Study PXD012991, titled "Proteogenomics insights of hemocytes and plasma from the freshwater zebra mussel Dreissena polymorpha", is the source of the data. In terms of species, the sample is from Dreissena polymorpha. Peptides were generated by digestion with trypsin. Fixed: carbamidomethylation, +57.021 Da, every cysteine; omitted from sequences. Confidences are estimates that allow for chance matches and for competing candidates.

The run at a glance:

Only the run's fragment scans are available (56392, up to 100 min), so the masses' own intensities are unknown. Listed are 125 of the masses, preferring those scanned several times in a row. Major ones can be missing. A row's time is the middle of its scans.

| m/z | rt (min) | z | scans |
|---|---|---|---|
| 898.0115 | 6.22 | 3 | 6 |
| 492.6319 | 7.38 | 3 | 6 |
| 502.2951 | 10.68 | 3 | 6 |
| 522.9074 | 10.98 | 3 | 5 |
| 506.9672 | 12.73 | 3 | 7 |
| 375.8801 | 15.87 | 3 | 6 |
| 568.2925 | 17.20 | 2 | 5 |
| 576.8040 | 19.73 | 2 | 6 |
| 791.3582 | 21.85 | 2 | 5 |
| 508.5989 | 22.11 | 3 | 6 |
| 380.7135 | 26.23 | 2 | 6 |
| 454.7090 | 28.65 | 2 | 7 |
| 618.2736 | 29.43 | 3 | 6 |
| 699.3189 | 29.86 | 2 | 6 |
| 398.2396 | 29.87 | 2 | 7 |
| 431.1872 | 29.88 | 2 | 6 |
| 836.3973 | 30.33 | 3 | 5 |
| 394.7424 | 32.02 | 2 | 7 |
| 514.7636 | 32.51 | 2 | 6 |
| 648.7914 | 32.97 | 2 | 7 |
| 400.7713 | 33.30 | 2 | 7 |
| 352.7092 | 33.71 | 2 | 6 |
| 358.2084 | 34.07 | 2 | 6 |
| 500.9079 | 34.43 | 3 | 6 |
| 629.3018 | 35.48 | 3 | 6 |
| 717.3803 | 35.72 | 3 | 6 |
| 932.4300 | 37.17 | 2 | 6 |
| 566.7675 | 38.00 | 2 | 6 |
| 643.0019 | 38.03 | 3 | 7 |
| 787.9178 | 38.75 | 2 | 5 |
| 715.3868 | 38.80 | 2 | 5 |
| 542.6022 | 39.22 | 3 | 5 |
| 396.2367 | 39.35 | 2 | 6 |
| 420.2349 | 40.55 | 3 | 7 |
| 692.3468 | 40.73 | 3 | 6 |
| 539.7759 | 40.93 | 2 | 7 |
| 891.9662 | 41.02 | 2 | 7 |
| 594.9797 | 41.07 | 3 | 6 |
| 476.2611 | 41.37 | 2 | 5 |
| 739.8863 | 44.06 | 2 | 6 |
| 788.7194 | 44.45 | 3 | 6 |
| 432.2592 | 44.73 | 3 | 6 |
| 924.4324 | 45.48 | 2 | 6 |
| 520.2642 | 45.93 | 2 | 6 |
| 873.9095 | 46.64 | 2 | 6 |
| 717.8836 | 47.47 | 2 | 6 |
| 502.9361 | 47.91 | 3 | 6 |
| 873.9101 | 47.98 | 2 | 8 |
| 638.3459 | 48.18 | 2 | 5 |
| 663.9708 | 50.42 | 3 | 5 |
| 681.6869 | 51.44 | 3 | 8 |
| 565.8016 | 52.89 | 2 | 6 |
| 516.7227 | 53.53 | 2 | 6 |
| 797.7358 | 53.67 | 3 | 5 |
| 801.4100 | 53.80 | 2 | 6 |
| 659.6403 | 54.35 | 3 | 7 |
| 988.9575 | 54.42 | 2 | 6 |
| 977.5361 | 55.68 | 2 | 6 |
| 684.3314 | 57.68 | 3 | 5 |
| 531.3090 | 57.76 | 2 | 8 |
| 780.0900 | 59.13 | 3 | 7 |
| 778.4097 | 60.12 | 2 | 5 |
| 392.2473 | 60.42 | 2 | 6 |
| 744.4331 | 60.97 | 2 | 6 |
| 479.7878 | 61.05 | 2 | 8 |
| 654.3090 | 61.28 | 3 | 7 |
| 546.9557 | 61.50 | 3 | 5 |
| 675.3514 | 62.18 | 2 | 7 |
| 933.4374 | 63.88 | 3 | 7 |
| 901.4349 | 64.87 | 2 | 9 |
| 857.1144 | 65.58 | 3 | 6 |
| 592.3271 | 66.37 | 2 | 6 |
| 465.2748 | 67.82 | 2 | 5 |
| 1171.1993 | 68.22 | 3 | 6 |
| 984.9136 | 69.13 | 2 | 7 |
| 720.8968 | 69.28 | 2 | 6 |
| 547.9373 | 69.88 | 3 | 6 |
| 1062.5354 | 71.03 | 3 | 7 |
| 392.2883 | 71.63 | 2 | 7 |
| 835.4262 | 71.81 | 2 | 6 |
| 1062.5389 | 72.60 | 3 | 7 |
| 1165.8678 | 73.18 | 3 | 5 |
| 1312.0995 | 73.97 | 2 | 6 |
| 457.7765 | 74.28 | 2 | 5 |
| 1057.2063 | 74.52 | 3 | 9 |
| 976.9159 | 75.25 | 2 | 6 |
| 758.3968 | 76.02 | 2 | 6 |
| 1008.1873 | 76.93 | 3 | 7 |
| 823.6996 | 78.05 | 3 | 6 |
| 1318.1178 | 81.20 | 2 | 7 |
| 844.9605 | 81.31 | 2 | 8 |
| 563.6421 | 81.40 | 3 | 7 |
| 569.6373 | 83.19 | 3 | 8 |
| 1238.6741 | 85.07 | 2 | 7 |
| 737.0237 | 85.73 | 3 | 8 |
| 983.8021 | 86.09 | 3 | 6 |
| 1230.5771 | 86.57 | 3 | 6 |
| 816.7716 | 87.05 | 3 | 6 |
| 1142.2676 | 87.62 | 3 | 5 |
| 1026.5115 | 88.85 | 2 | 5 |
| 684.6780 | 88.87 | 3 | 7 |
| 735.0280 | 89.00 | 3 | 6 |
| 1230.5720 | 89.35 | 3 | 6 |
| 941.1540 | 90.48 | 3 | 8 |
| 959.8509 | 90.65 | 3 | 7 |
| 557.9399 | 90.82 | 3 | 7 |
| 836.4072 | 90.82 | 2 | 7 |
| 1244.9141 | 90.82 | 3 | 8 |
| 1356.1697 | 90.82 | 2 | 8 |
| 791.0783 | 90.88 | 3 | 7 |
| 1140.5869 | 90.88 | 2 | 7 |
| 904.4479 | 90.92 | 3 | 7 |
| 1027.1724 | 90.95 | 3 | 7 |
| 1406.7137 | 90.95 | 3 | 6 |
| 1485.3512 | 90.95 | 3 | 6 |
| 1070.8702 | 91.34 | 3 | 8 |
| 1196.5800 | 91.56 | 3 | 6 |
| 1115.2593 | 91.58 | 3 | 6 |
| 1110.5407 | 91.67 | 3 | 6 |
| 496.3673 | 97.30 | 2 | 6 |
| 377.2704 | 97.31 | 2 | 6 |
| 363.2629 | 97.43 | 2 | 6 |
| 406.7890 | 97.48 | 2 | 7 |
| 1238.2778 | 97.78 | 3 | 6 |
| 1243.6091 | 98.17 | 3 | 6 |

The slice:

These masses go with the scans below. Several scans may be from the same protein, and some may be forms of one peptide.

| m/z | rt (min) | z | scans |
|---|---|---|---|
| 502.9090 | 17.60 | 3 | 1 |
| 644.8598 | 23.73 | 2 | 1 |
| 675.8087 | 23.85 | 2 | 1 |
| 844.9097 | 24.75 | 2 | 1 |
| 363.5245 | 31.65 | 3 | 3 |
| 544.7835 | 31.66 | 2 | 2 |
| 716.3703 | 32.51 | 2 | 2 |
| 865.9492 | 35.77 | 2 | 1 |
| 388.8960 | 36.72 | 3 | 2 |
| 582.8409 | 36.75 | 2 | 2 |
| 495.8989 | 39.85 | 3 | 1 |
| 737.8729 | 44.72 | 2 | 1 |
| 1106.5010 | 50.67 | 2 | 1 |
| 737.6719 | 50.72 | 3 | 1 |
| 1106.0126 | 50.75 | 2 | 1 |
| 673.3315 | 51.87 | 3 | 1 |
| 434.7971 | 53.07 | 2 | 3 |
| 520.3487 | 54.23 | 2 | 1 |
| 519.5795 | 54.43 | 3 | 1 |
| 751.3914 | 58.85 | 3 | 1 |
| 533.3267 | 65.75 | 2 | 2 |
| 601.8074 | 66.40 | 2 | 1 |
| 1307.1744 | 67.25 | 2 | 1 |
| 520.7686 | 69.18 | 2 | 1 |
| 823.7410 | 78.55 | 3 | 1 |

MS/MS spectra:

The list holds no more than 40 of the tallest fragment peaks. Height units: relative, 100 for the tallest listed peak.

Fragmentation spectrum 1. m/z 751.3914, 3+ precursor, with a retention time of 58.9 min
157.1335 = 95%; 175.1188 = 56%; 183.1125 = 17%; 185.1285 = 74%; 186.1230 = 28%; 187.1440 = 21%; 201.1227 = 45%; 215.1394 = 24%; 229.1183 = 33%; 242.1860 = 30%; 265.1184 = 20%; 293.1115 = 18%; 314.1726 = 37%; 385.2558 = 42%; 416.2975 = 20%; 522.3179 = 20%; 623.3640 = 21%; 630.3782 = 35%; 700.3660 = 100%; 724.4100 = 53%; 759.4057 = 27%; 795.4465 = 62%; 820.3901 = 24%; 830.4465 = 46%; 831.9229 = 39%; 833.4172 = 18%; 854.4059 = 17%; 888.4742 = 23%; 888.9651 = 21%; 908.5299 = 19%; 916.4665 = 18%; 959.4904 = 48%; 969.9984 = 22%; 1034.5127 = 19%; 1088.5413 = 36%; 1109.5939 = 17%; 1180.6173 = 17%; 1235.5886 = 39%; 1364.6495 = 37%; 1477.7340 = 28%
Best hit: ALEYIGKLEFEEAENNVKR
Confidence in the match: firm, 99%
Source protein: Vacuolar protein sorting-associated protein 11 homolog (DPMN_115148, A0A9D4KLC5)
Ions assigned:
| m/z | ion |
|---|---|
| 157.13 | a2 |
| 175.12 | y1 |
| 185.13 | b2 |
| 186.12 | GK internal |
| 242.19 | KL internal |
| 265.12 | EY-CO internal |
| 293.11 | EY internal |
| 314.17 | b3 |
| 385.26 | y3-NH3 |
| 630.38 | y5 |
| 759.41 | y6 |
| 830.45 | y7 |
| 831.92 | y14++ |
| 888.47 | y15++ |
| 959.49 | y8 |
| 970.00 | y16++ |
| 1034.51 | y17++ |
| 1088.54 | y9 |
| 1235.59 | y10 |
| 1364.65 | y11 |
| 1477.73 | y12 |

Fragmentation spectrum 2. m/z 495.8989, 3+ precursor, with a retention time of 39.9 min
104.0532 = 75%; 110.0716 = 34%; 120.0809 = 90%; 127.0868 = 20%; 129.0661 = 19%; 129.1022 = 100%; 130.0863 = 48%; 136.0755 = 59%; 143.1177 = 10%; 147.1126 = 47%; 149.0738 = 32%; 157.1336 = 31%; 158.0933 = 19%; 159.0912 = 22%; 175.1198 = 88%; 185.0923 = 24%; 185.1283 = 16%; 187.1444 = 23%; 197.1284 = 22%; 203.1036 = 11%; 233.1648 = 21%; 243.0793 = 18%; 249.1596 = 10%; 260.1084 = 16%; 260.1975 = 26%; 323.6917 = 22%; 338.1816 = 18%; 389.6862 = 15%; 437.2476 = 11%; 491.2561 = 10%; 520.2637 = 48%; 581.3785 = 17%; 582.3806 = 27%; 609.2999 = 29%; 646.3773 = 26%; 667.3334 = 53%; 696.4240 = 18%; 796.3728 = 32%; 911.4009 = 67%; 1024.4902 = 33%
Best hit: MQTTLDEFGCKR
Confidence in the match: firm, 99%
Source protein: Vacuolar protein sorting-associated protein 11 homolog (DPMN_115148, A0A9D4KLC5)
Ions assigned:
| m/z | ion |
|---|---|
| 104.05 | M immonium |
| 120.08 | F immonium |
| 158.09 | y1-NH3 |
| 175.12 | y1 |
| 185.09 | TT-H2O internal |
| 203.10 | TT internal |
| 243.08 | b2-NH3 |
| 260.11 | b2 |
| 389.69 | y6-H2O++ |
| 520.26 | y4 |
| 667.33 | y5 |
| 796.37 | y6 |
| 911.40 | y7 |
| 1024.49 | y8 |

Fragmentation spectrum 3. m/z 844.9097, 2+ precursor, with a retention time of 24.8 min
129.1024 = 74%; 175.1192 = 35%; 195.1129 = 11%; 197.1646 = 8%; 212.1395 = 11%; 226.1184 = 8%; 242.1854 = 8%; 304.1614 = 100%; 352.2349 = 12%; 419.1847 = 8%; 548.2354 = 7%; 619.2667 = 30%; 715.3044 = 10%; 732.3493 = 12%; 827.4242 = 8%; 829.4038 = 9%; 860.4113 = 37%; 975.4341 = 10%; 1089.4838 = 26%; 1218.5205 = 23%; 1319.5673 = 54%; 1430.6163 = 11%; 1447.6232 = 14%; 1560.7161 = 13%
Best hit: KLQTENDQIAEDER
Confidence in the match: firm, 99%
Source protein: Vacuolar protein sorting-associated protein 11 homolog (DPMN_115148, A0A9D4KLC5)
Ions assigned:
| m/z | ion |
|---|---|
| 175.12 | y1 |
| 242.19 | b2 |
| 304.16 | y2 |
| 352.23 | b3-H2O |
| 419.18 | y3 |
| 548.24 | y4 |
| 619.27 | y5 |
| 715.30 | y12-H2O++ |
| 732.35 | y6 |
| 829.40 | b7 |
| 860.41 | y7 |
| 975.43 | y8 |
| 1089.48 | y9 |
| 1218.52 | y10 |
| 1319.57 | y11 |
| 1430.62 | y12-NH3 |
| 1447.62 | y12 |
| 1560.72 | y13 |

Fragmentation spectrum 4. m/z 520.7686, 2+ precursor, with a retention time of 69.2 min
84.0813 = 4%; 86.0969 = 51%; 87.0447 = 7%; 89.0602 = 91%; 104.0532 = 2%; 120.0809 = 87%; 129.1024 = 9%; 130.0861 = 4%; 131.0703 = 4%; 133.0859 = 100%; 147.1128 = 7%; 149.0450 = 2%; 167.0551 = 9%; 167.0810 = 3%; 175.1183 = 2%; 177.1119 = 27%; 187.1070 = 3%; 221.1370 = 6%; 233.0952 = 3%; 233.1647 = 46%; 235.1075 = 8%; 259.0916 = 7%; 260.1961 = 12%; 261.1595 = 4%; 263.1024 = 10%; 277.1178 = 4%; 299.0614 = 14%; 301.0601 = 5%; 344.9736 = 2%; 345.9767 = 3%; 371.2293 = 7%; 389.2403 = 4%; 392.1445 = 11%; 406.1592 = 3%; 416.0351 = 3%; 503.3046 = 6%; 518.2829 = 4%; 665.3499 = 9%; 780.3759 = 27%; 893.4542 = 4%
Best hit: FIDFEELK
Confidence in the match: firm, 99%
Source protein: EF-hand domain-containing protein (DPMN_123039, A0A9D4GTP7)
Ions assigned:
| m/z | ion |
|---|---|
| 84.08 | K-NH3 immonium |
| 86.10 | L/I immonium |
| 120.08 | F immonium |
| 129.10 | y1-H2O |
| 130.09 | y1-NH3 |
| 147.11 | y1 |
| 233.16 | a2 |
| 235.11 | DF-CO internal |
| 259.09 | EE internal |
| 260.20 | y2 |
| 261.16 | b2 |
| 263.10 | DF internal |
| 277.12 | FE internal |
| 371.23 | y3-H2O |
| 389.24 | y3 |
| 392.14 | DFE internal |
| 406.16 | FEE internal |
| 518.28 | y4 |
| 665.35 | y5 |
| 780.38 | y6 |
| 893.45 | y7 |

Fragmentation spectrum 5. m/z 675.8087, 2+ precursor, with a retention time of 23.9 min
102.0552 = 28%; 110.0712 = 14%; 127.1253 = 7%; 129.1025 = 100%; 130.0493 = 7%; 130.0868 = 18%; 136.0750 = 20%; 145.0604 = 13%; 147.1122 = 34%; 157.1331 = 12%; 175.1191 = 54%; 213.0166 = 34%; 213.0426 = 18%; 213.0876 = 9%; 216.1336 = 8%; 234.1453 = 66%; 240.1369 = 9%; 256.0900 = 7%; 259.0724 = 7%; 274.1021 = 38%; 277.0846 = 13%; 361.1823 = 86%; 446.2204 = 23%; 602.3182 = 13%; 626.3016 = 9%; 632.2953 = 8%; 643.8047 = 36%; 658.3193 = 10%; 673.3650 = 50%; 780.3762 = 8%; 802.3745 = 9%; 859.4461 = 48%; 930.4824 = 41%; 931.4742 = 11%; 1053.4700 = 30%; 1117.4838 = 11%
Best hit: SGEM(ox)AWARPDSK
Confidence in the match: firm, 99%
Source protein: S-adenosylmethionine synthase (DPMN_024154, A0A9D4RC16)
Ions assigned:
| m/z | ion |
|---|---|
| 102.06 | E immonium |
| 129.10 | y1-H2O |
| 130.09 | y1-NH3 |
| 145.06 | b2 |
| 147.11 | y1 |
| 213.09 | PD internal |
| 216.13 | y2-H2O |
| 234.15 | y2 |
| 256.09 | b3-H2O |
| 274.10 | b3 |
| 277.08 | EM(ox) internal |
| 446.22 | y4 |
| 602.32 | y5 |
| 632.30 | y11++ |
| 673.37 | y6 |
| 859.45 | y7 |
| 930.48 | y8 |
| 1053.47 | b10-CH4SO |
| 1117.48 | b10 |

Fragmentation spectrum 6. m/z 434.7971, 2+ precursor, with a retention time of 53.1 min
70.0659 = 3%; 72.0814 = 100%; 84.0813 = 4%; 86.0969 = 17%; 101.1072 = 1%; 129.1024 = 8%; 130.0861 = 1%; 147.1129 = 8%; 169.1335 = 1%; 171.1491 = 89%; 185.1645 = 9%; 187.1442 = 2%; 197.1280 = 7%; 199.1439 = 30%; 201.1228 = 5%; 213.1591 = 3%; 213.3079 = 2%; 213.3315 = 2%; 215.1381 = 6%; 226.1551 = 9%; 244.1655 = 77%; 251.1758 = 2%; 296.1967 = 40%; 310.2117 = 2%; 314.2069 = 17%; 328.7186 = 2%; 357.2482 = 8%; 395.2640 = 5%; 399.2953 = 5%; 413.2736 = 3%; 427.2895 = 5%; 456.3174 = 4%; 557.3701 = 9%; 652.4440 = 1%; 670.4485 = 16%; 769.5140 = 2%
Best hit: VVLTVIPK
Confidence in the match: firm, 99%
Source protein: S-adenosylmethionine synthase (DPMN_024154, A0A9D4RC16)
Ions assigned:
| m/z | ion |
|---|---|
| 70.07 | P immonium |
| 72.08 | V immonium |
| 84.08 | K-NH3 immonium |
| 86.10 | L/I immonium |
| 101.11 | K immonium |
| 129.10 | y1-H2O |
| 130.09 | y1-NH3 |
| 147.11 | y1 |
| 171.15 | a2 |
| 185.16 | VL-CO internal |
| 187.14 | LT-CO internal |
| 197.13 | LT-H2O internal |
| 199.14 | b2 |
| 201.12 | TV internal |
| 213.16 | VL internal |
| 215.14 | LT internal |
| 226.16 | y2-H2O |
| 244.17 | y2 |
| 296.20 | VLT-H2O internal |
| 310.21 | VIP internal |
| 314.21 | VLT internal |
| 357.25 | y3 |
| 395.26 | b4-H2O |
| 413.27 | b4 |
| 427.29 | LTVI internal |
| 456.32 | y4 |
| 557.37 | y5 |
| 652.44 | y6-H2O |
| 670.45 | y6 |
| 769.51 | y7 |

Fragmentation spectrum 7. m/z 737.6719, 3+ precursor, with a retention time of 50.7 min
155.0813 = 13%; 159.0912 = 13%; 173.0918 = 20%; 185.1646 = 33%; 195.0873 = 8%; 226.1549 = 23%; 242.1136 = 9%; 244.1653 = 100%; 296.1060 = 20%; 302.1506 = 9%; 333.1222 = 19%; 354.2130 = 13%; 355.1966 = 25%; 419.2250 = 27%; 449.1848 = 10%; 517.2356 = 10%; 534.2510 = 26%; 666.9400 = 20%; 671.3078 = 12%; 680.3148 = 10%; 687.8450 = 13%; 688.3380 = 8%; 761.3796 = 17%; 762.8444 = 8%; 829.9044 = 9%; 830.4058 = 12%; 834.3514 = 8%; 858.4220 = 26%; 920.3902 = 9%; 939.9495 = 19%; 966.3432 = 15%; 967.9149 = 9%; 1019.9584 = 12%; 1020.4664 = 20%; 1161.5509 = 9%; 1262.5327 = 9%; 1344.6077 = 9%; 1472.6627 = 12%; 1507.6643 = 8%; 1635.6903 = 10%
Best hit: TACYGHFGRPEFTWEQPK
Confidence in the match: firm, 99%
Source protein: S-adenosylmethionine synthase (DPMN_024154, A0A9D4RC16)
Ions assigned:
| m/z | ion |
|---|---|
| 155.08 | b2-H2O |
| 159.09 | W immonium |
| 173.09 | b2 |
| 195.09 | GH internal |
| 226.15 | y2-H2O |
| 244.17 | y2 |
| 333.12 | b3 |
| 354.21 | y3-H2O |
| 355.20 | y3-NH3 |
| 680.31 | y16+++ |
| 687.85 | y11++ |
| 761.38 | y12++ |
| 762.84 | b13++ |
| 829.90 | y13++ |
| 830.41 | y13++ iso1 |
| 858.42 | y14++ |
| 920.39 | b15++ |
| 939.95 | y15++ |
| 1019.96 | y16++ |
| 1020.47 | y16++ iso1 |
| 1161.55 | y9 |
| 1507.66 | b13-NH3 |

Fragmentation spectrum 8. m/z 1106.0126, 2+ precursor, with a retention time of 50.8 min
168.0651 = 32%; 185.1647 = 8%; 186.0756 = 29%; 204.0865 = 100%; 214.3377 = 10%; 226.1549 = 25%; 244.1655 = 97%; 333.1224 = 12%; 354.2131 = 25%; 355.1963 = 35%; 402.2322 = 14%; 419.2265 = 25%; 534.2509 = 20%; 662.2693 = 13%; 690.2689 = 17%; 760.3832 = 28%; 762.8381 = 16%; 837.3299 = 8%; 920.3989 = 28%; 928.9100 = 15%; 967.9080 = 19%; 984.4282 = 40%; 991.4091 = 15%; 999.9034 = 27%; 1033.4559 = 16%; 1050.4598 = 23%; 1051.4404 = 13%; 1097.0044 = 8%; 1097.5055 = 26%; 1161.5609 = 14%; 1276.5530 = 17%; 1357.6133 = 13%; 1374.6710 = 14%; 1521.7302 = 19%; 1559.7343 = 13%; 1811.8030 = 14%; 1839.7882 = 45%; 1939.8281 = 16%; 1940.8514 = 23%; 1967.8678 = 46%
The same neutral mass as scan 7, in a different charge state and at about the same time. The peaks in common include scan 7's b3, b13++, b15++, y2 and y9.
Best hit: TACYGHFGRPEFTWEQPK
Confidence in the match: good, 90%
Source protein: S-adenosylmethionine synthase (DPMN_024154, A0A9D4RC16)
Ions assigned:
| m/z | ion |
|---|---|
| 226.15 | y2-H2O |
| 244.17 | y2 |
| 333.12 | b3 |
| 354.21 | y3-H2O |
| 355.20 | y3-NH3 |
| 662.27 | a6 |
| 690.27 | b6 |
| 762.84 | b13++ |
| 837.33 | b7 |
| 920.40 | b15++ |
| 984.43 | b16++ |
| 1050.46 | b9 |
| 1097.00 | precursor-H2O++ |
| 1097.51 | precursor-NH3++ |
| 1161.56 | y9 |
| 1276.55 | b11 |
| 1374.67 | y11 |
| 1521.73 | y12 |
| 1811.80 | a15 |
| 1839.79 | b15 |
| 1967.87 | b16 |

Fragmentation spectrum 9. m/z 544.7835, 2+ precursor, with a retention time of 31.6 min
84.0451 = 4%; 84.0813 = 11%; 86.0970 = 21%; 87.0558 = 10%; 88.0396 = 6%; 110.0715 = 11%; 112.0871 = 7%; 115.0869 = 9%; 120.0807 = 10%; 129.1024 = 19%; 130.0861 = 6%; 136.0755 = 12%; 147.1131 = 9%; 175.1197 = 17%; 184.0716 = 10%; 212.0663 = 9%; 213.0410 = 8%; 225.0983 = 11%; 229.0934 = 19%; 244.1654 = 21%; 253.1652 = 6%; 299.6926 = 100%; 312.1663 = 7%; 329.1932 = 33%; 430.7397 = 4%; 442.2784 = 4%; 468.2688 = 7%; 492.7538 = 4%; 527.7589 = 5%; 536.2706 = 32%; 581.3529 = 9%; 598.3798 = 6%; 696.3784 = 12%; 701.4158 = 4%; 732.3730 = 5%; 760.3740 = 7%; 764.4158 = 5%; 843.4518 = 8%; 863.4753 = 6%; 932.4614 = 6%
Best hit: NNFDLRPGR
Confidence in the match: firm, 99%
Source protein: S-adenosylmethionine synthase (DPMN_024154, A0A9D4RC16)
Ions assigned:
| m/z | ion |
|---|---|
| 86.10 | L/I immonium |
| 87.06 | a1 |
| 88.04 | D immonium |
| 112.09 | R-NH3 immonium |
| 120.08 | F immonium |
| 175.12 | y1 |
| 212.07 | b2-NH3 |
| 229.09 | b2 |
| 299.69 | y5++ |
| 312.17 | y3-NH3 |
| 329.19 | y3 |
| 430.74 | y7++ |
| 468.27 | y4-NH3 |
| 536.27 | precursor-NH3++ |
| 581.35 | y5-NH3 |
| 598.38 | y5 |
| 696.38 | y6-NH3 |
| 760.37 | b6 |
| 843.45 | y7-NH3 |

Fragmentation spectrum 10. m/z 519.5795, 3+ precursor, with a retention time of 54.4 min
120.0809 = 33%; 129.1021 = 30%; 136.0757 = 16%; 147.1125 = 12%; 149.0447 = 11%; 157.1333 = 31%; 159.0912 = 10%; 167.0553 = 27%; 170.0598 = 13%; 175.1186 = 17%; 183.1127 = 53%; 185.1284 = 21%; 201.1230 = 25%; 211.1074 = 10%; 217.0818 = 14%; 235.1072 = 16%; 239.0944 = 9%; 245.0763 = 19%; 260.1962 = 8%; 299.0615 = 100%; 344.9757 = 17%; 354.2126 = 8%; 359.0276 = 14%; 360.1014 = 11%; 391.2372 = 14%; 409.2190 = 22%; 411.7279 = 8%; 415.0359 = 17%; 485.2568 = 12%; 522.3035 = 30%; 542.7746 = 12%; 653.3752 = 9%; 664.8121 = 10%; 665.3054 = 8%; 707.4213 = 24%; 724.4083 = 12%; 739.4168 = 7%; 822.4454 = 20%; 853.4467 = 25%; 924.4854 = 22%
Best hit: EVDEDFDGKISFR
Confidence in the match: firm, 99%
Source protein: EF-hand domain-containing protein (DPMN_123039, A0A9D4GTP7)
Ions assigned:
| m/z | ion |
|---|---|
| 120.08 | F immonium |
| 175.12 | y1 |
| 201.12 | a2 |
| 211.11 | b2-H2O |
| 354.21 | y6++ |
| 360.10 | DED internal |
| 409.22 | y3 |
| 411.73 | y7++ |
| 485.26 | y8++ |
| 522.30 | y4 |
| 542.77 | y9++ |
| 664.81 | y11++ |
| 707.42 | y6 |
| 822.45 | y7 |

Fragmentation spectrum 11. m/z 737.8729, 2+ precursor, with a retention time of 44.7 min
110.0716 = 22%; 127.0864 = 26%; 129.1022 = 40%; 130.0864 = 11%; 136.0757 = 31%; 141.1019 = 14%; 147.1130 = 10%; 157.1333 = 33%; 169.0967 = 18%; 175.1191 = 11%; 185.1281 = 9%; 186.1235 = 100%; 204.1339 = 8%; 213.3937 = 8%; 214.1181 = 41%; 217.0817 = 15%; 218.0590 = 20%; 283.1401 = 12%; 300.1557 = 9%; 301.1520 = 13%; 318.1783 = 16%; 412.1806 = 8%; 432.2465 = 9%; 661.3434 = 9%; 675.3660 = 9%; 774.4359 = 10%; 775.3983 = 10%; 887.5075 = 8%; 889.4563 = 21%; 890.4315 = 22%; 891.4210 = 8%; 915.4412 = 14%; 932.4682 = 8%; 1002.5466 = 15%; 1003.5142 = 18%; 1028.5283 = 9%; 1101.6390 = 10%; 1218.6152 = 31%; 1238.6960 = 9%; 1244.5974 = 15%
Best hit: no peptide assigned

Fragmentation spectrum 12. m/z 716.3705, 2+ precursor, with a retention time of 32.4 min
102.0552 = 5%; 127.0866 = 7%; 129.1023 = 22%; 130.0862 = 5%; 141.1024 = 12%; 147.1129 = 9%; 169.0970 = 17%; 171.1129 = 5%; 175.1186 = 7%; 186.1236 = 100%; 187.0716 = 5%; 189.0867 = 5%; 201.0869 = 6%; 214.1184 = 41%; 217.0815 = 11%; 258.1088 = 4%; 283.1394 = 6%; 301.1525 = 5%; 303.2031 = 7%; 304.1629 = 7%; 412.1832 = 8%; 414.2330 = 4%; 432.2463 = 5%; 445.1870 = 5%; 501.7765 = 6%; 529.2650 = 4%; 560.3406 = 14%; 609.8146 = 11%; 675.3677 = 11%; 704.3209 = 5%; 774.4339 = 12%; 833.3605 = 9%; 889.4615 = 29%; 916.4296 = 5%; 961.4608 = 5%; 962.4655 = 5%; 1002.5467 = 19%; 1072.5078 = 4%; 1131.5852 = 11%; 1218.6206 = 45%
Best hit: NVSEIDVDKEGVK
Confidence in the match: firm, 99%
Source protein: EF-hand domain-containing protein (DPMN_123039, A0A9D4GTP7)
Ions assigned:
| m/z | ion |
|---|---|
| 102.06 | E immonium |
| 129.10 | y1-H2O |
| 130.09 | y1-NH3 |
| 147.11 | y1 |
| 186.12 | a2 |
| 187.07 | EG internal |
| 189.09 | SE-CO internal |
| 214.12 | b2 |
| 217.08 | SE internal |
| 283.14 | b3-H2O |
| 301.15 | b3 |
| 303.20 | y3 |
| 412.18 | b4-H2O |
| 414.23 | y4-H2O |
| 432.25 | y4 |
| 501.78 | y9++ |
| 560.34 | y5 |
| 609.81 | y11++ |
| 675.37 | y6 |
| 774.43 | y7 |
| 889.46 | y8 |
| 1002.55 | y9 |
| 1131.59 | y10 |
| 1218.62 | y11 |

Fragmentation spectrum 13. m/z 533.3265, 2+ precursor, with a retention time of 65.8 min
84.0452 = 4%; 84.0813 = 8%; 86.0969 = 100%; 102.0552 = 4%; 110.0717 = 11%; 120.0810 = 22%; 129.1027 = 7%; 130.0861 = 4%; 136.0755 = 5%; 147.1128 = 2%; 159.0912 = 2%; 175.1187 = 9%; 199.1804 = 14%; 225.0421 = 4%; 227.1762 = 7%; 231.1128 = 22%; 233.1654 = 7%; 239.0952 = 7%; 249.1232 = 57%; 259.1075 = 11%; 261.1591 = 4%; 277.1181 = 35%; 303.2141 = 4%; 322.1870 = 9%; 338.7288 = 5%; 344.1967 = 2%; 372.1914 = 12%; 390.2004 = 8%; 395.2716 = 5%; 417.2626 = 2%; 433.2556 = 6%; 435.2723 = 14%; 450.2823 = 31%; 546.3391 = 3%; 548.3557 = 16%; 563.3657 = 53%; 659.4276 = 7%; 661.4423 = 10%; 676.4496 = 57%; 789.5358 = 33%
Best hit: EFLLIFRK
Confidence in the match: firm, 99%
Source protein: EF-hand domain-containing protein (DPMN_123039, A0A9D4GTP7)
Ions assigned:
| m/z | ion |
|---|---|
| 84.05 | E-H2O immonium |
| 84.08 | K-NH3 immonium |
| 86.10 | L/I immonium |
| 102.06 | a1 |
| 120.08 | F immonium |
| 129.10 | y1-H2O |
| 130.09 | y1-NH3 |
| 147.11 | y1 |
| 199.18 | LL-CO internal |
| 227.18 | LL internal |
| 233.17 | FL-CO internal |
| 249.12 | a2 |
| 259.11 | b2-H2O |
| 261.16 | FL internal |
| 277.12 | b2 |
| 303.21 | y2 |
| 338.73 | y5++ |
| 372.19 | b3-H2O |
| 390.20 | b3 |
| 395.27 | y6++ |
| 417.26 | IFR internal |
| 433.26 | y3-NH3 |
| 450.28 | y3 |
| 546.34 | y4-NH3 |
| 563.37 | y4 |
| 659.43 | y5-NH3 |
| 676.45 | y5 |
| 789.54 | y6 |

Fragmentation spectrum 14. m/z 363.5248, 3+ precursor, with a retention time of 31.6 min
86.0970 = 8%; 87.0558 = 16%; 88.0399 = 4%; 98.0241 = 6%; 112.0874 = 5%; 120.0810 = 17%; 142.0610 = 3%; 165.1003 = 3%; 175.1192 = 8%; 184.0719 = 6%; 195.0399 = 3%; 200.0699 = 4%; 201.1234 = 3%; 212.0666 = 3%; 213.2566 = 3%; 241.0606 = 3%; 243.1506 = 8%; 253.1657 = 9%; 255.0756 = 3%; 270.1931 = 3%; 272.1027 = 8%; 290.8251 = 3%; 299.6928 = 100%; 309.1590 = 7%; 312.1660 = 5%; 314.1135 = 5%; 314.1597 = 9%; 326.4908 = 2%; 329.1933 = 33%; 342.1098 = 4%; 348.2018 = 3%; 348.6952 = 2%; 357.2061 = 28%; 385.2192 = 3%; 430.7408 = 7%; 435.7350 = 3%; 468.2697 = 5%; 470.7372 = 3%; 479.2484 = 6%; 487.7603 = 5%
The same neutral mass as scan 9, in a different charge state and at about the same time. Recurring here: that scan's y1, y3, y5++ and y7++.
Best hit: NNFDLRPGR
Confidence in the match: firm, 99%
Source protein: S-adenosylmethionine synthase (DPMN_024154, A0A9D4RC16)
Ions assigned:
| m/z | ion |
|---|---|
| 86.10 | L/I immonium |
| 87.06 | a1 |
| 88.04 | D immonium |
| 112.09 | R-NH3 immonium |
| 120.08 | F immonium |
| 165.10 | y3++ |
| 175.12 | y1 |
| 212.07 | b2-NH3 |
| 243.15 | y4++ |
| 270.19 | LR internal |
| 299.69 | y5++ |
| 312.17 | y3-NH3 |
| 329.19 | y3 |
| 348.20 | y6-H2O++ |
| 348.70 | y6-NH3++ |
| 357.21 | y6++ |
| 385.22 | DLR internal |
| 430.74 | y7++ |
| 468.27 | y4-NH3 |
| 479.25 | y8-NH3++ |
| 487.76 | y8++ |

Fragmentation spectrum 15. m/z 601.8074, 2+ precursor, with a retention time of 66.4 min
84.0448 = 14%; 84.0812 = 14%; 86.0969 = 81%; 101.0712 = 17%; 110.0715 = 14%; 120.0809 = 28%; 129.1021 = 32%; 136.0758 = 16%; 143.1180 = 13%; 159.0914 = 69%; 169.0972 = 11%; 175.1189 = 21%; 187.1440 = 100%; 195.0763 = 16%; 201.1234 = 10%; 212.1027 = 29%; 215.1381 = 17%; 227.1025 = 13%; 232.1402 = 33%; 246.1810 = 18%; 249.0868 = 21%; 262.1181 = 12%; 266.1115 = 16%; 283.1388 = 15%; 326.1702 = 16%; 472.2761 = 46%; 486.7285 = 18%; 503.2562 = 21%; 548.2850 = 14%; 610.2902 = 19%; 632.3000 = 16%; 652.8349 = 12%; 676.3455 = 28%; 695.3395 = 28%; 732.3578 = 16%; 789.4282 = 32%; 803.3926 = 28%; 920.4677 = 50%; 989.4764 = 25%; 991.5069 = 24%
Best hit: NPAMLQELMR
Confidence in the match: firm, 99%
Source protein: Ubiquilin (DPMN_143513, A0A9D4GGE4)
Ions assigned:
| m/z | ion |
|---|---|
| 84.04 | E-H2O immonium |
| 86.10 | L/I immonium |
| 101.07 | Q immonium |
| 175.12 | y1 |
| 195.08 | b2-NH3 |
| 212.10 | b2 |
| 266.11 | b3-NH3 |
| 283.14 | b3 |
| 548.29 | y4 |
| 676.35 | y5 |
| 789.43 | y6 |
| 920.47 | y7 |
| 991.51 | y8 |

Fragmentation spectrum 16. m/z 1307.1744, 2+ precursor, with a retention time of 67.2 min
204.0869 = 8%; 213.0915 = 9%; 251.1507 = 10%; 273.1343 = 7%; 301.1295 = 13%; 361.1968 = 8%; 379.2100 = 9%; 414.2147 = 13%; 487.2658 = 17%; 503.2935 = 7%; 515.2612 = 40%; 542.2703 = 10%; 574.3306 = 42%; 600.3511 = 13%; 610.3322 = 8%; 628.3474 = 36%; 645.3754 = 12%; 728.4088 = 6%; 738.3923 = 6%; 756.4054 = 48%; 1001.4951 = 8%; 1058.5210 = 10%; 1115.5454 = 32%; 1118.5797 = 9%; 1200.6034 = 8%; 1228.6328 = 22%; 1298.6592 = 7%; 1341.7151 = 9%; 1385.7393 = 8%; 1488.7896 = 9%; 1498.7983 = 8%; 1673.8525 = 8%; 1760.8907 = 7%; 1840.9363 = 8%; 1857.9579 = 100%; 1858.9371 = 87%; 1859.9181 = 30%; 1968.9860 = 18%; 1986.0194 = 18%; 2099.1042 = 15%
Best hit: TIYHLQPSGQFIIGGPQSDAGLTGR
Confidence in the match: firm, 99%
Source protein: S-adenosylmethionine synthase (DPMN_024154, A0A9D4RC16)
Ions assigned:
| m/z | ion |
|---|---|
| 251.15 | HL internal |
| 273.13 | YH-CO internal |
| 301.13 | YH internal |
| 379.21 | HLQ internal |
| 414.21 | IYH internal |
| 487.27 | a4 |
| 503.29 | y5 |
| 515.26 | b4 |
| 542.27 | YHLQ internal |
| 574.33 | y6 |
| 600.35 | a5 |
| 610.33 | b5-H2O |
| 628.35 | b5 |
| 728.41 | a6 |
| 738.39 | b6-H2O |
| 756.41 | b6 |
| 1001.50 | y10 |
| 1058.52 | y11 |
| 1115.55 | y12 |
| 1118.58 | y22++ |
| 1228.63 | y13 |
| 1298.66 | precursor-NH3++ |
| 1341.72 | y14 |
| 1385.74 | b12 |
| 1488.79 | y15 |
| 1498.80 | b13 |
| 1673.85 | y17 |
| 1760.89 | y18 |
| 1840.94 | y19-NH3 |
| 1857.96 | y19 |
| 1968.99 | y20-NH3 |
| 1986.02 | y20 |
| 2099.10 | y21 |

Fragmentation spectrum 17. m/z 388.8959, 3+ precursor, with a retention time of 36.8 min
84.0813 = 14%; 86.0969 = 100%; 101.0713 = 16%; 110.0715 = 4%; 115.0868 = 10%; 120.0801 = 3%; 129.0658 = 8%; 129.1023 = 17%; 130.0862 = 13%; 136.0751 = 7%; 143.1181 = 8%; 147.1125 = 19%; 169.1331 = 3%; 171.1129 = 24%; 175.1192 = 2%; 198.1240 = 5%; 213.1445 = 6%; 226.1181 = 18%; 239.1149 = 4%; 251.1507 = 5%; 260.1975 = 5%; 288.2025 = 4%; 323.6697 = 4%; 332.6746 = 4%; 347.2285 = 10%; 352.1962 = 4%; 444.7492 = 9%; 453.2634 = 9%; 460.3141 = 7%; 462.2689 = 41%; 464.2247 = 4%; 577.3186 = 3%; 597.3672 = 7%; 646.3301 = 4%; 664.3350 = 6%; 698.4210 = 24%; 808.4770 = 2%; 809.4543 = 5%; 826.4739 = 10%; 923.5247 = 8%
Best hit: LGAPQTHLSLK
Confidence in the match: firm, 99%
Source protein: EF-hand domain-containing protein (DPMN_123039, A0A9D4GTP7)
Ions assigned:
| m/z | ion |
|---|---|
| 84.08 | K-NH3 immonium |
| 86.10 | L/I immonium |
| 101.07 | Q immonium |
| 110.07 | H immonium |
| 129.07 | GA internal |
| 129.10 | y1-H2O |
| 130.09 | y1-NH3 |
| 143.12 | a2 |
| 147.11 | y1 |
| 171.11 | b2 |
| 198.12 | PQ-CO internal |
| 226.12 | PQ internal |
| 239.11 | TH internal |
| 251.15 | HL internal |
| 260.20 | y2 |
| 347.23 | y3 |
| 352.20 | THL internal |
| 453.26 | y8-H2O++ |
| 460.31 | y4 |
| 462.27 | y8++ |
| 464.22 | PQTH internal |
| 597.37 | y5 |
| 698.42 | y6 |
| 808.48 | y7-H2O |
| 809.45 | y7-NH3 |
| 826.47 | y7 |
| 923.52 | y8 |

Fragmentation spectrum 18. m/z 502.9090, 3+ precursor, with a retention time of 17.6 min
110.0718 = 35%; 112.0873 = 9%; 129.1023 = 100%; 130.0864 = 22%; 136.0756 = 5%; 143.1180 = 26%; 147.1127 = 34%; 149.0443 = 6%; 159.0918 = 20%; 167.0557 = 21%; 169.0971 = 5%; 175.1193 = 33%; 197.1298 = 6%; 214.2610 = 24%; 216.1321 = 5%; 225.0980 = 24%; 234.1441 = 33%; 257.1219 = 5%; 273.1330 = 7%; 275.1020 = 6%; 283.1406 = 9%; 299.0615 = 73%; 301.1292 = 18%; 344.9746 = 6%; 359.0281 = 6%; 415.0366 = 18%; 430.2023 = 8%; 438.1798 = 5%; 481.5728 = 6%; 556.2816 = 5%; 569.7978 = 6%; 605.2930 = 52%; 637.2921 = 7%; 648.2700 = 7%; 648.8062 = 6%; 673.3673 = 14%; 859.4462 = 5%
Relative to scan 5, this peptide measures about 156.10 Da heavier. Shared peaks include scan 5's y1, y2, y6 and y7. Shifted by that mass: that scan's b3 to 430.20 (b4 here).
Best hit: RSGEM(ox)AWARPDSK
Confidence in the match: good, 90%
Source protein: S-adenosylmethionine synthase (DPMN_024154, A0A9D4RC16)
Ions assigned:
| m/z | ion |
|---|---|
| 112.09 | R-NH3 immonium |
| 129.10 | y1-H2O |
| 130.09 | y1-NH3 |
| 147.11 | y1 |
| 159.09 | W immonium |
| 216.13 | y2-H2O |
| 234.14 | y2 |
| 430.20 | b4 |
| 481.57 | precursor-CH4SO+++ |
| 637.29 | b11++ |
| 648.27 | b6 |
| 673.37 | y6 |
| 859.45 | y7 |

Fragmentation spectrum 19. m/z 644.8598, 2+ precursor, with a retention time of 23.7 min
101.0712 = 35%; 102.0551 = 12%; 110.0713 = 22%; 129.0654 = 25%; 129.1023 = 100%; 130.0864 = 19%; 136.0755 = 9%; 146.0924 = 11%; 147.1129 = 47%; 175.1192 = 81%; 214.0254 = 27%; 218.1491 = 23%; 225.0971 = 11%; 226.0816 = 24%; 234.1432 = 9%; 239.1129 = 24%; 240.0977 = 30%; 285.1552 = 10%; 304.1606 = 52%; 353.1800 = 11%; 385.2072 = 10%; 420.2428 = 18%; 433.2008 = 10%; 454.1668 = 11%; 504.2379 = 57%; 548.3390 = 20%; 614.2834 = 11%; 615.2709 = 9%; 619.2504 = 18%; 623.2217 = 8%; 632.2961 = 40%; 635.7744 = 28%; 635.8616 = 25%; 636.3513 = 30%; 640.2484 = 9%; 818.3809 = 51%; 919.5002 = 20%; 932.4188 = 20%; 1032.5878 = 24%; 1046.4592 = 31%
Best hit: QQIEELKTTAK
Confidence in the match: firm, 99%
Source protein: Vacuolar protein sorting-associated protein 11 homolog (DPMN_115148, A0A9D4KLC5)
Ions assigned:
| m/z | ion |
|---|---|
| 101.07 | a1 |
| 102.06 | E immonium |
| 129.10 | y1-H2O |
| 130.09 | y1-NH3 |
| 147.11 | y1 |
| 218.15 | y2 |
| 239.11 | b2-H2O |
| 240.10 | b2-NH3 |
| 353.18 | b3-NH3 |
| 420.24 | y4 |
| 548.34 | y5 |
| 919.50 | y8 |
| 1032.59 | y9 |
Likely also present: QNNNWQAEER [z=2] - y1 175.12, y2 304.16, y3 433.20, y4 504.24, y5 632.30, y6 818.38, y7 932.42, y8 1046.46

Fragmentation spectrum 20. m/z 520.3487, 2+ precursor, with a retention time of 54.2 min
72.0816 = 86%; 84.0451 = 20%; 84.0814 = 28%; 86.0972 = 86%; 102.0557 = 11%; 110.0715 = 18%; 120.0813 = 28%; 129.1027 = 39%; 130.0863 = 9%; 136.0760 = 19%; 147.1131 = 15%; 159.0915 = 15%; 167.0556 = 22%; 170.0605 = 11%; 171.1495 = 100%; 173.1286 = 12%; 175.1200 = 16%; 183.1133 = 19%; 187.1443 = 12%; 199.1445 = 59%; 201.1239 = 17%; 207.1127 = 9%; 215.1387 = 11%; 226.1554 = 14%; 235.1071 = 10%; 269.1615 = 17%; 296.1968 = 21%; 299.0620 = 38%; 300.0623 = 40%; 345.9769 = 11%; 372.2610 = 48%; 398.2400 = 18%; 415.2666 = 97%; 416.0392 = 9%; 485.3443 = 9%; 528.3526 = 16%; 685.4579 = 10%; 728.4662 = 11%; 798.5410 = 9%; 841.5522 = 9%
Relative to scan 6, this peptide measures about 171.10 Da heavier. The peaks in common include scan 6's b2 and y1. Shifted by that mass: that scan's y2 to 415.27 (y3 here), y3 to 528.35 (y4 here), y5 to 728.47 (y6 here), y6 to 841.55 (y7 here).
Best hit: VVLTVIPK(carb)K
Confidence in the match: good, 90%
Source protein: S-adenosylmethionine synthase (DPMN_024154, A0A9D4RC16)
Ions assigned:
| m/z | ion |
|---|---|
| 72.08 | V immonium |
| 84.08 | K-NH3 immonium |
| 86.10 | L/I immonium |
| 129.10 | y1-H2O |
| 130.09 | y1-NH3 |
| 147.11 | y1 |
| 171.15 | a2 |
| 173.13 | TV-CO internal |
| 183.11 | TV-H2O internal |
| 187.14 | LT-CO internal |
| 199.14 | b2 |
| 201.12 | TV internal |
| 215.14 | LT internal |
| 269.16 | PK(carb) internal |
| 398.24 | y3-NH3 |
| 415.27 | y3 |
| 528.35 | y4 |
| 728.47 | y6 |
| 841.55 | y7 |

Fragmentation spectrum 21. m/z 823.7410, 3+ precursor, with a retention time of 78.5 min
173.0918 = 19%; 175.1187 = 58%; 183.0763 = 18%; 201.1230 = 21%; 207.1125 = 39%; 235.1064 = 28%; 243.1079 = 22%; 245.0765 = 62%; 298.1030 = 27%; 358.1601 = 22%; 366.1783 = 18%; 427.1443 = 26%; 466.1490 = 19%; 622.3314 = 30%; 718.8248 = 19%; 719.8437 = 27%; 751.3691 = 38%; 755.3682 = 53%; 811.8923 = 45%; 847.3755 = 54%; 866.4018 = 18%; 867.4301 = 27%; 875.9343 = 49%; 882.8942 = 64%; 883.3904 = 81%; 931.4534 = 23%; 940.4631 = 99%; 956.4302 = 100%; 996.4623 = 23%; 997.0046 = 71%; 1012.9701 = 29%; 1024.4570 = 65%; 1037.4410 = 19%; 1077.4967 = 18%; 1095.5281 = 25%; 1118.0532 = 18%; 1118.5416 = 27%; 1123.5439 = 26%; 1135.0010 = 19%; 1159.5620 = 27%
Best hit: YANQLEQLAMMGFVDREANIR
Confidence in the match: good, 90%
Source protein: Ubiquilin (DPMN_143513, A0A9D4GGE4)
Ions assigned:
| m/z | ion |
|---|---|
| 175.12 | y1 |
| 207.11 | a2 |
| 235.11 | b2 |
| 719.84 | y12++ |
| 755.37 | y13++ |
| 867.43 | y15-NH3++ |
| 875.93 | y15++ |
| 931.45 | y16-H2O++ |
| 940.46 | y16++ |
| 997.00 | y17++ |
| 1118.05 | y19++ |

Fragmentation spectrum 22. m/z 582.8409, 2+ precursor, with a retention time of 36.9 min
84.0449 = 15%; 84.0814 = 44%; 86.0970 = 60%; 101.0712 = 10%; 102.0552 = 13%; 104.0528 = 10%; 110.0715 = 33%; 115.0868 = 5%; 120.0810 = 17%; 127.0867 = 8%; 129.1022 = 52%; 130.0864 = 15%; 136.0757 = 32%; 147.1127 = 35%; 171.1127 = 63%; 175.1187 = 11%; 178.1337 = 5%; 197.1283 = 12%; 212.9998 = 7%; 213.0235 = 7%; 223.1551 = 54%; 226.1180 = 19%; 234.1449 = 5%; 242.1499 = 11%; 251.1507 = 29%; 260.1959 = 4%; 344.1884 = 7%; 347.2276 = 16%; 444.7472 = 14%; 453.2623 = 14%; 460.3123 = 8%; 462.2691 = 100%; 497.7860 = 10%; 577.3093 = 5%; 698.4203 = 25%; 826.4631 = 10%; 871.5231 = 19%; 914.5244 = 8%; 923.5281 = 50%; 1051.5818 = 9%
The same neutral mass as scan 17, in a different charge state and at about the same time. Shared peaks include that scan's b2, y1, y2, y3, y4, y6, y8 and y8++.
Best hit: LGAPQTHLSLK
Confidence in the match: firm, 99%
Source protein: EF-hand domain-containing protein (DPMN_123039, A0A9D4GTP7)
Ions assigned:
| m/z | ion |
|---|---|
| 84.04 | Q-NH3 immonium |
| 84.08 | K-NH3 immonium |
| 86.10 | L/I immonium |
| 101.07 | Q immonium |
| 110.07 | H immonium |
| 129.10 | y1-H2O |
| 130.09 | y1-NH3 |
| 147.11 | y1 |
| 171.11 | b2 |
| 223.16 | HL-CO internal |
| 226.12 | PQ internal |
| 242.15 | b3 |
| 251.15 | HL internal |
| 260.20 | y2 |
| 347.23 | y3 |
| 453.26 | y8-H2O++ |
| 460.31 | y4 |
| 462.27 | y8++ |
| 497.79 | y9++ |
| 577.31 | PQTHL internal |
| 698.42 | y6 |
| 923.53 | y8 |
| 1051.58 | y10 |

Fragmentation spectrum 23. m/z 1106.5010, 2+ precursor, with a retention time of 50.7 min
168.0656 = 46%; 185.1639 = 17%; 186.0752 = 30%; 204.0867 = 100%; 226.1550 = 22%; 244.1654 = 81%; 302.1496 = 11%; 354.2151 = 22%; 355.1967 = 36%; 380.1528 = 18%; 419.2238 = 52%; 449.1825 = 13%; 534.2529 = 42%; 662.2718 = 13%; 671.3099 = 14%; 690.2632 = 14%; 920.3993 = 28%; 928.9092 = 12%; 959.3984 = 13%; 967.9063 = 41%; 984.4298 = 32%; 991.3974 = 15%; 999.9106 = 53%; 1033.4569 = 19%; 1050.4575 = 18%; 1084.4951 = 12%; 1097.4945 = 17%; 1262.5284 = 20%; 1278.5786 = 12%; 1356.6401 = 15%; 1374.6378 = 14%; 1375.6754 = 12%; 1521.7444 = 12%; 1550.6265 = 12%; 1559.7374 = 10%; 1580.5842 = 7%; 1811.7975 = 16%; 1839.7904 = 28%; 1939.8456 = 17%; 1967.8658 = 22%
Best hit: TACYGHFGRPEFTWEQPK at M+1
Confidence in the match: tentative, 60%
Source protein: S-adenosylmethionine synthase (DPMN_024154, A0A9D4RC16), if the peptide is right
Ions assigned:
| m/z | ion |
|---|---|
| 226.16 | y2-H2O |
| 244.17 | y2 |
| 354.22 | y3-H2O |
| 355.20 | y3-NH3 |
| 662.27 | a6 |
| 690.26 | b6 |
| 920.40 | b15++ |
| 984.43 | b16++ |
| 1050.46 | b9 |
| 1097.49 | precursor-NH3++ |
| 1521.74 | y12 |
| 1811.80 | a15 |
| 1839.79 | b15 |
| 1939.85 | a16 |
| 1967.87 | b16 |

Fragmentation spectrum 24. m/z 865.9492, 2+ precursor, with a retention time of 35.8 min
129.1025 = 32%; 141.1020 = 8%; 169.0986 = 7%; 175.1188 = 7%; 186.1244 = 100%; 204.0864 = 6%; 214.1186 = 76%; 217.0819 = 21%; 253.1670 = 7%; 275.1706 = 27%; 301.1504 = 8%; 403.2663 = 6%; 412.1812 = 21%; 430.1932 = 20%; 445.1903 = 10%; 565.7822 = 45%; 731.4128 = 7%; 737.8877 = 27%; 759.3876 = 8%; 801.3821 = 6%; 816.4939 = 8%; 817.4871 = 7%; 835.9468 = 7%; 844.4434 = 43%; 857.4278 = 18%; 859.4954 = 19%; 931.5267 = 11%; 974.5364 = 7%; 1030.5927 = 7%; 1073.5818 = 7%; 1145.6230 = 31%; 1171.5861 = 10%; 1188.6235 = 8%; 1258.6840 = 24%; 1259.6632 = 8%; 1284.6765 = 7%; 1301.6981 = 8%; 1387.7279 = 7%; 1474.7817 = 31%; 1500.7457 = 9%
Best hit: NVSEIDVDK(carb)EGVKGAK
Confidence in the match: tentative, 50%
Close rivals: NVSEIDVDKEGVK(carb)GAK (speculative, 10%)
Same sequence; the site is what is uncertain.
Source protein: EF-hand domain-containing protein (DPMN_123039, A0A9D4GTP7), if the peptide is right
Ions assigned, assuming the first:
| m/z | ion |
|---|---|
| 129.10 | y1-H2O |
| 186.12 | a2 |
| 214.12 | b2 |
| 217.08 | SE internal |
| 275.17 | y3 |
| 301.15 | b3 |
| 403.27 | y4 |
| 412.18 | b4-H2O |
| 430.19 | b4 |
| 445.19 | SEID internal |
| 759.39 | y14++ |
| 857.43 | precursor-NH3++ |
| 859.50 | y8 |
| 974.54 | y9 |
| 1073.58 | y10 |
| 1171.59 | y11-NH3 |
| 1188.62 | y11 |
| 1284.68 | y12-NH3 |
| 1301.70 | y12 |
| 1500.75 | y14-NH3 |

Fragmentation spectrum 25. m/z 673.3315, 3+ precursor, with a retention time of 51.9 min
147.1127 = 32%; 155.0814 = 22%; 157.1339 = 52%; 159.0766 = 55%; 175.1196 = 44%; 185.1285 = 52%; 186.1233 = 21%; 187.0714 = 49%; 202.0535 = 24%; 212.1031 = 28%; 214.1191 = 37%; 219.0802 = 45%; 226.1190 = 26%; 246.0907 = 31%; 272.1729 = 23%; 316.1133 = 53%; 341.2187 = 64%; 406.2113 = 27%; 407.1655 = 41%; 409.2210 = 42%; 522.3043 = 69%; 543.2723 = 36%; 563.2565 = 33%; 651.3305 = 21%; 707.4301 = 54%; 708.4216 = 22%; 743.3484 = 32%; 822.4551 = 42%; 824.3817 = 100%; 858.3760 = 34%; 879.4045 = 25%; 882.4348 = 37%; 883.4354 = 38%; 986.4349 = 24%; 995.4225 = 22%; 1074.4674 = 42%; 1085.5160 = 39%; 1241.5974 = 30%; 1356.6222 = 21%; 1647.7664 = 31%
Best hit: AM(ox)IKEVDEDFDGKISFR at M+2
Confidence in the match: good, 90%
Source protein: EF-hand domain-containing protein (DPMN_123039, A0A9D4GTP7)
Ions assigned:
| m/z | ion |
|---|---|
| 155.08 | b2-CH4SO |
| 175.12 | y1 |
| 219.08 | b2 |
| 409.22 | y3 |
| 522.30 | y4 |
| 651.33 | precursor-CH4SO+++ |
| 707.43 | y6 |
| 822.46 | y7 |

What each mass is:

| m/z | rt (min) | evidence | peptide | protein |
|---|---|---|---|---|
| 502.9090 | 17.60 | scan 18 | RSGEM(ox)AWARPDSK | S-adenosylmethionine synthase (A0A9D4RC16) |
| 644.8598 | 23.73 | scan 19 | QQIEELKTTAK | Vacuolar protein sorting-associated protein 11 homolog (A0A9D4KLC5) |
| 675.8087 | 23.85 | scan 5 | SGEM(ox)AWARPDSK | S-adenosylmethionine synthase (A0A9D4RC16) |
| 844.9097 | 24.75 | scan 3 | KLQTENDQIAEDER | Vacuolar protein sorting-associated protein 11 homolog (A0A9D4KLC5) |
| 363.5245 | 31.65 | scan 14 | NNFDLRPGR | S-adenosylmethionine synthase (A0A9D4RC16) |
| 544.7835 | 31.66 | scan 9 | NNFDLRPGR | S-adenosylmethionine synthase (A0A9D4RC16) |
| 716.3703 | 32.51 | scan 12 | NVSEIDVDKEGVK | EF-hand domain-containing protein (A0A9D4GTP7) |
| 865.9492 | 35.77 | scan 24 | NVSEIDVDK(carb)EGVKGAK (only a guess) | EF-hand domain-containing protein (A0A9D4GTP7), if the peptide is right |
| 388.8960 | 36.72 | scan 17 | LGAPQTHLSLK | EF-hand domain-containing protein (A0A9D4GTP7) |
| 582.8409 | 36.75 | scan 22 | LGAPQTHLSLK | EF-hand domain-containing protein (A0A9D4GTP7) |
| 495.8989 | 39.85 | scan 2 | MQTTLDEFGCKR | Vacuolar protein sorting-associated protein 11 homolog (A0A9D4KLC5) |
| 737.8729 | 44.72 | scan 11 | unassigned | - |
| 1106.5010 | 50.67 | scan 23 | TACYGHFGRPEFTWEQPK at M+1 (uncertain) | S-adenosylmethionine synthase (A0A9D4RC16), if the peptide is right |
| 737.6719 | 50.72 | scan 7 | TACYGHFGRPEFTWEQPK | S-adenosylmethionine synthase (A0A9D4RC16) |
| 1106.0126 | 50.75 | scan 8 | TACYGHFGRPEFTWEQPK | S-adenosylmethionine synthase (A0A9D4RC16) |
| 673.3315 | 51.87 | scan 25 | AM(ox)IKEVDEDFDGKISFR at M+2 | EF-hand domain-containing protein (A0A9D4GTP7) |
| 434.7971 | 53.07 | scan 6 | VVLTVIPK | S-adenosylmethionine synthase (A0A9D4RC16) |
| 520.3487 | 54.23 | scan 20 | VVLTVIPK(carb)K | S-adenosylmethionine synthase (A0A9D4RC16) |
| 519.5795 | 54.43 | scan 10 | EVDEDFDGKISFR | EF-hand domain-containing protein (A0A9D4GTP7) |
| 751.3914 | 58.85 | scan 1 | ALEYIGKLEFEEAENNVKR | Vacuolar protein sorting-associated protein 11 homolog (A0A9D4KLC5) |
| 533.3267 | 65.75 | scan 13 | EFLLIFRK | EF-hand domain-containing protein (A0A9D4GTP7) |
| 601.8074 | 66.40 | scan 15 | NPAMLQELMR | Ubiquilin (A0A9D4GGE4) |
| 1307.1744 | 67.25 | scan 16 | TIYHLQPSGQFIIGGPQSDAGLTGR | S-adenosylmethionine synthase (A0A9D4RC16) |
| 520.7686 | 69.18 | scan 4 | FIDFEELK | EF-hand domain-containing protein (A0A9D4GTP7) |
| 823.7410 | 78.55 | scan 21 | YANQLEQLAMMGFVDREANIR | Ubiquilin (A0A9D4GGE4) |

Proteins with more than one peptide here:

- Scans 1, 2, 3 and 19: 4 peptides of Vacuolar protein sorting-associated protein 11 homolog (DPMN_115148, A0A9D4KLC5). These scans cover residues 209-220, 514-532, 770-783 and 797-807 of its 920 residues.
- Scans 4, 10, 12, 13, 17, 22 and 25: 6 peptides of EF-hand domain-containing protein (DPMN_123039, A0A9D4GTP7). These scans cover residues 63-70, 76-111 and 129-141 of its 201 residues. Scan 24 may belong here too.
- Scans 5, 6, 7, 8, 9, 14, 16, 18 and 20: 7 peptides of S-adenosylmethionine synthase (DPMN_024154, A0A9D4RC16). These scans cover residues 189-201, 246-254, 260-284, 371-379 and 394-411 of its 415 residues. Scan 23 may belong here too.
- Scans 15 and 21: 2 peptides of Ubiquilin (DPMN_143513, A0A9D4GGE4). These scans cover residues 82-91 and 392-412 of its 436 residues.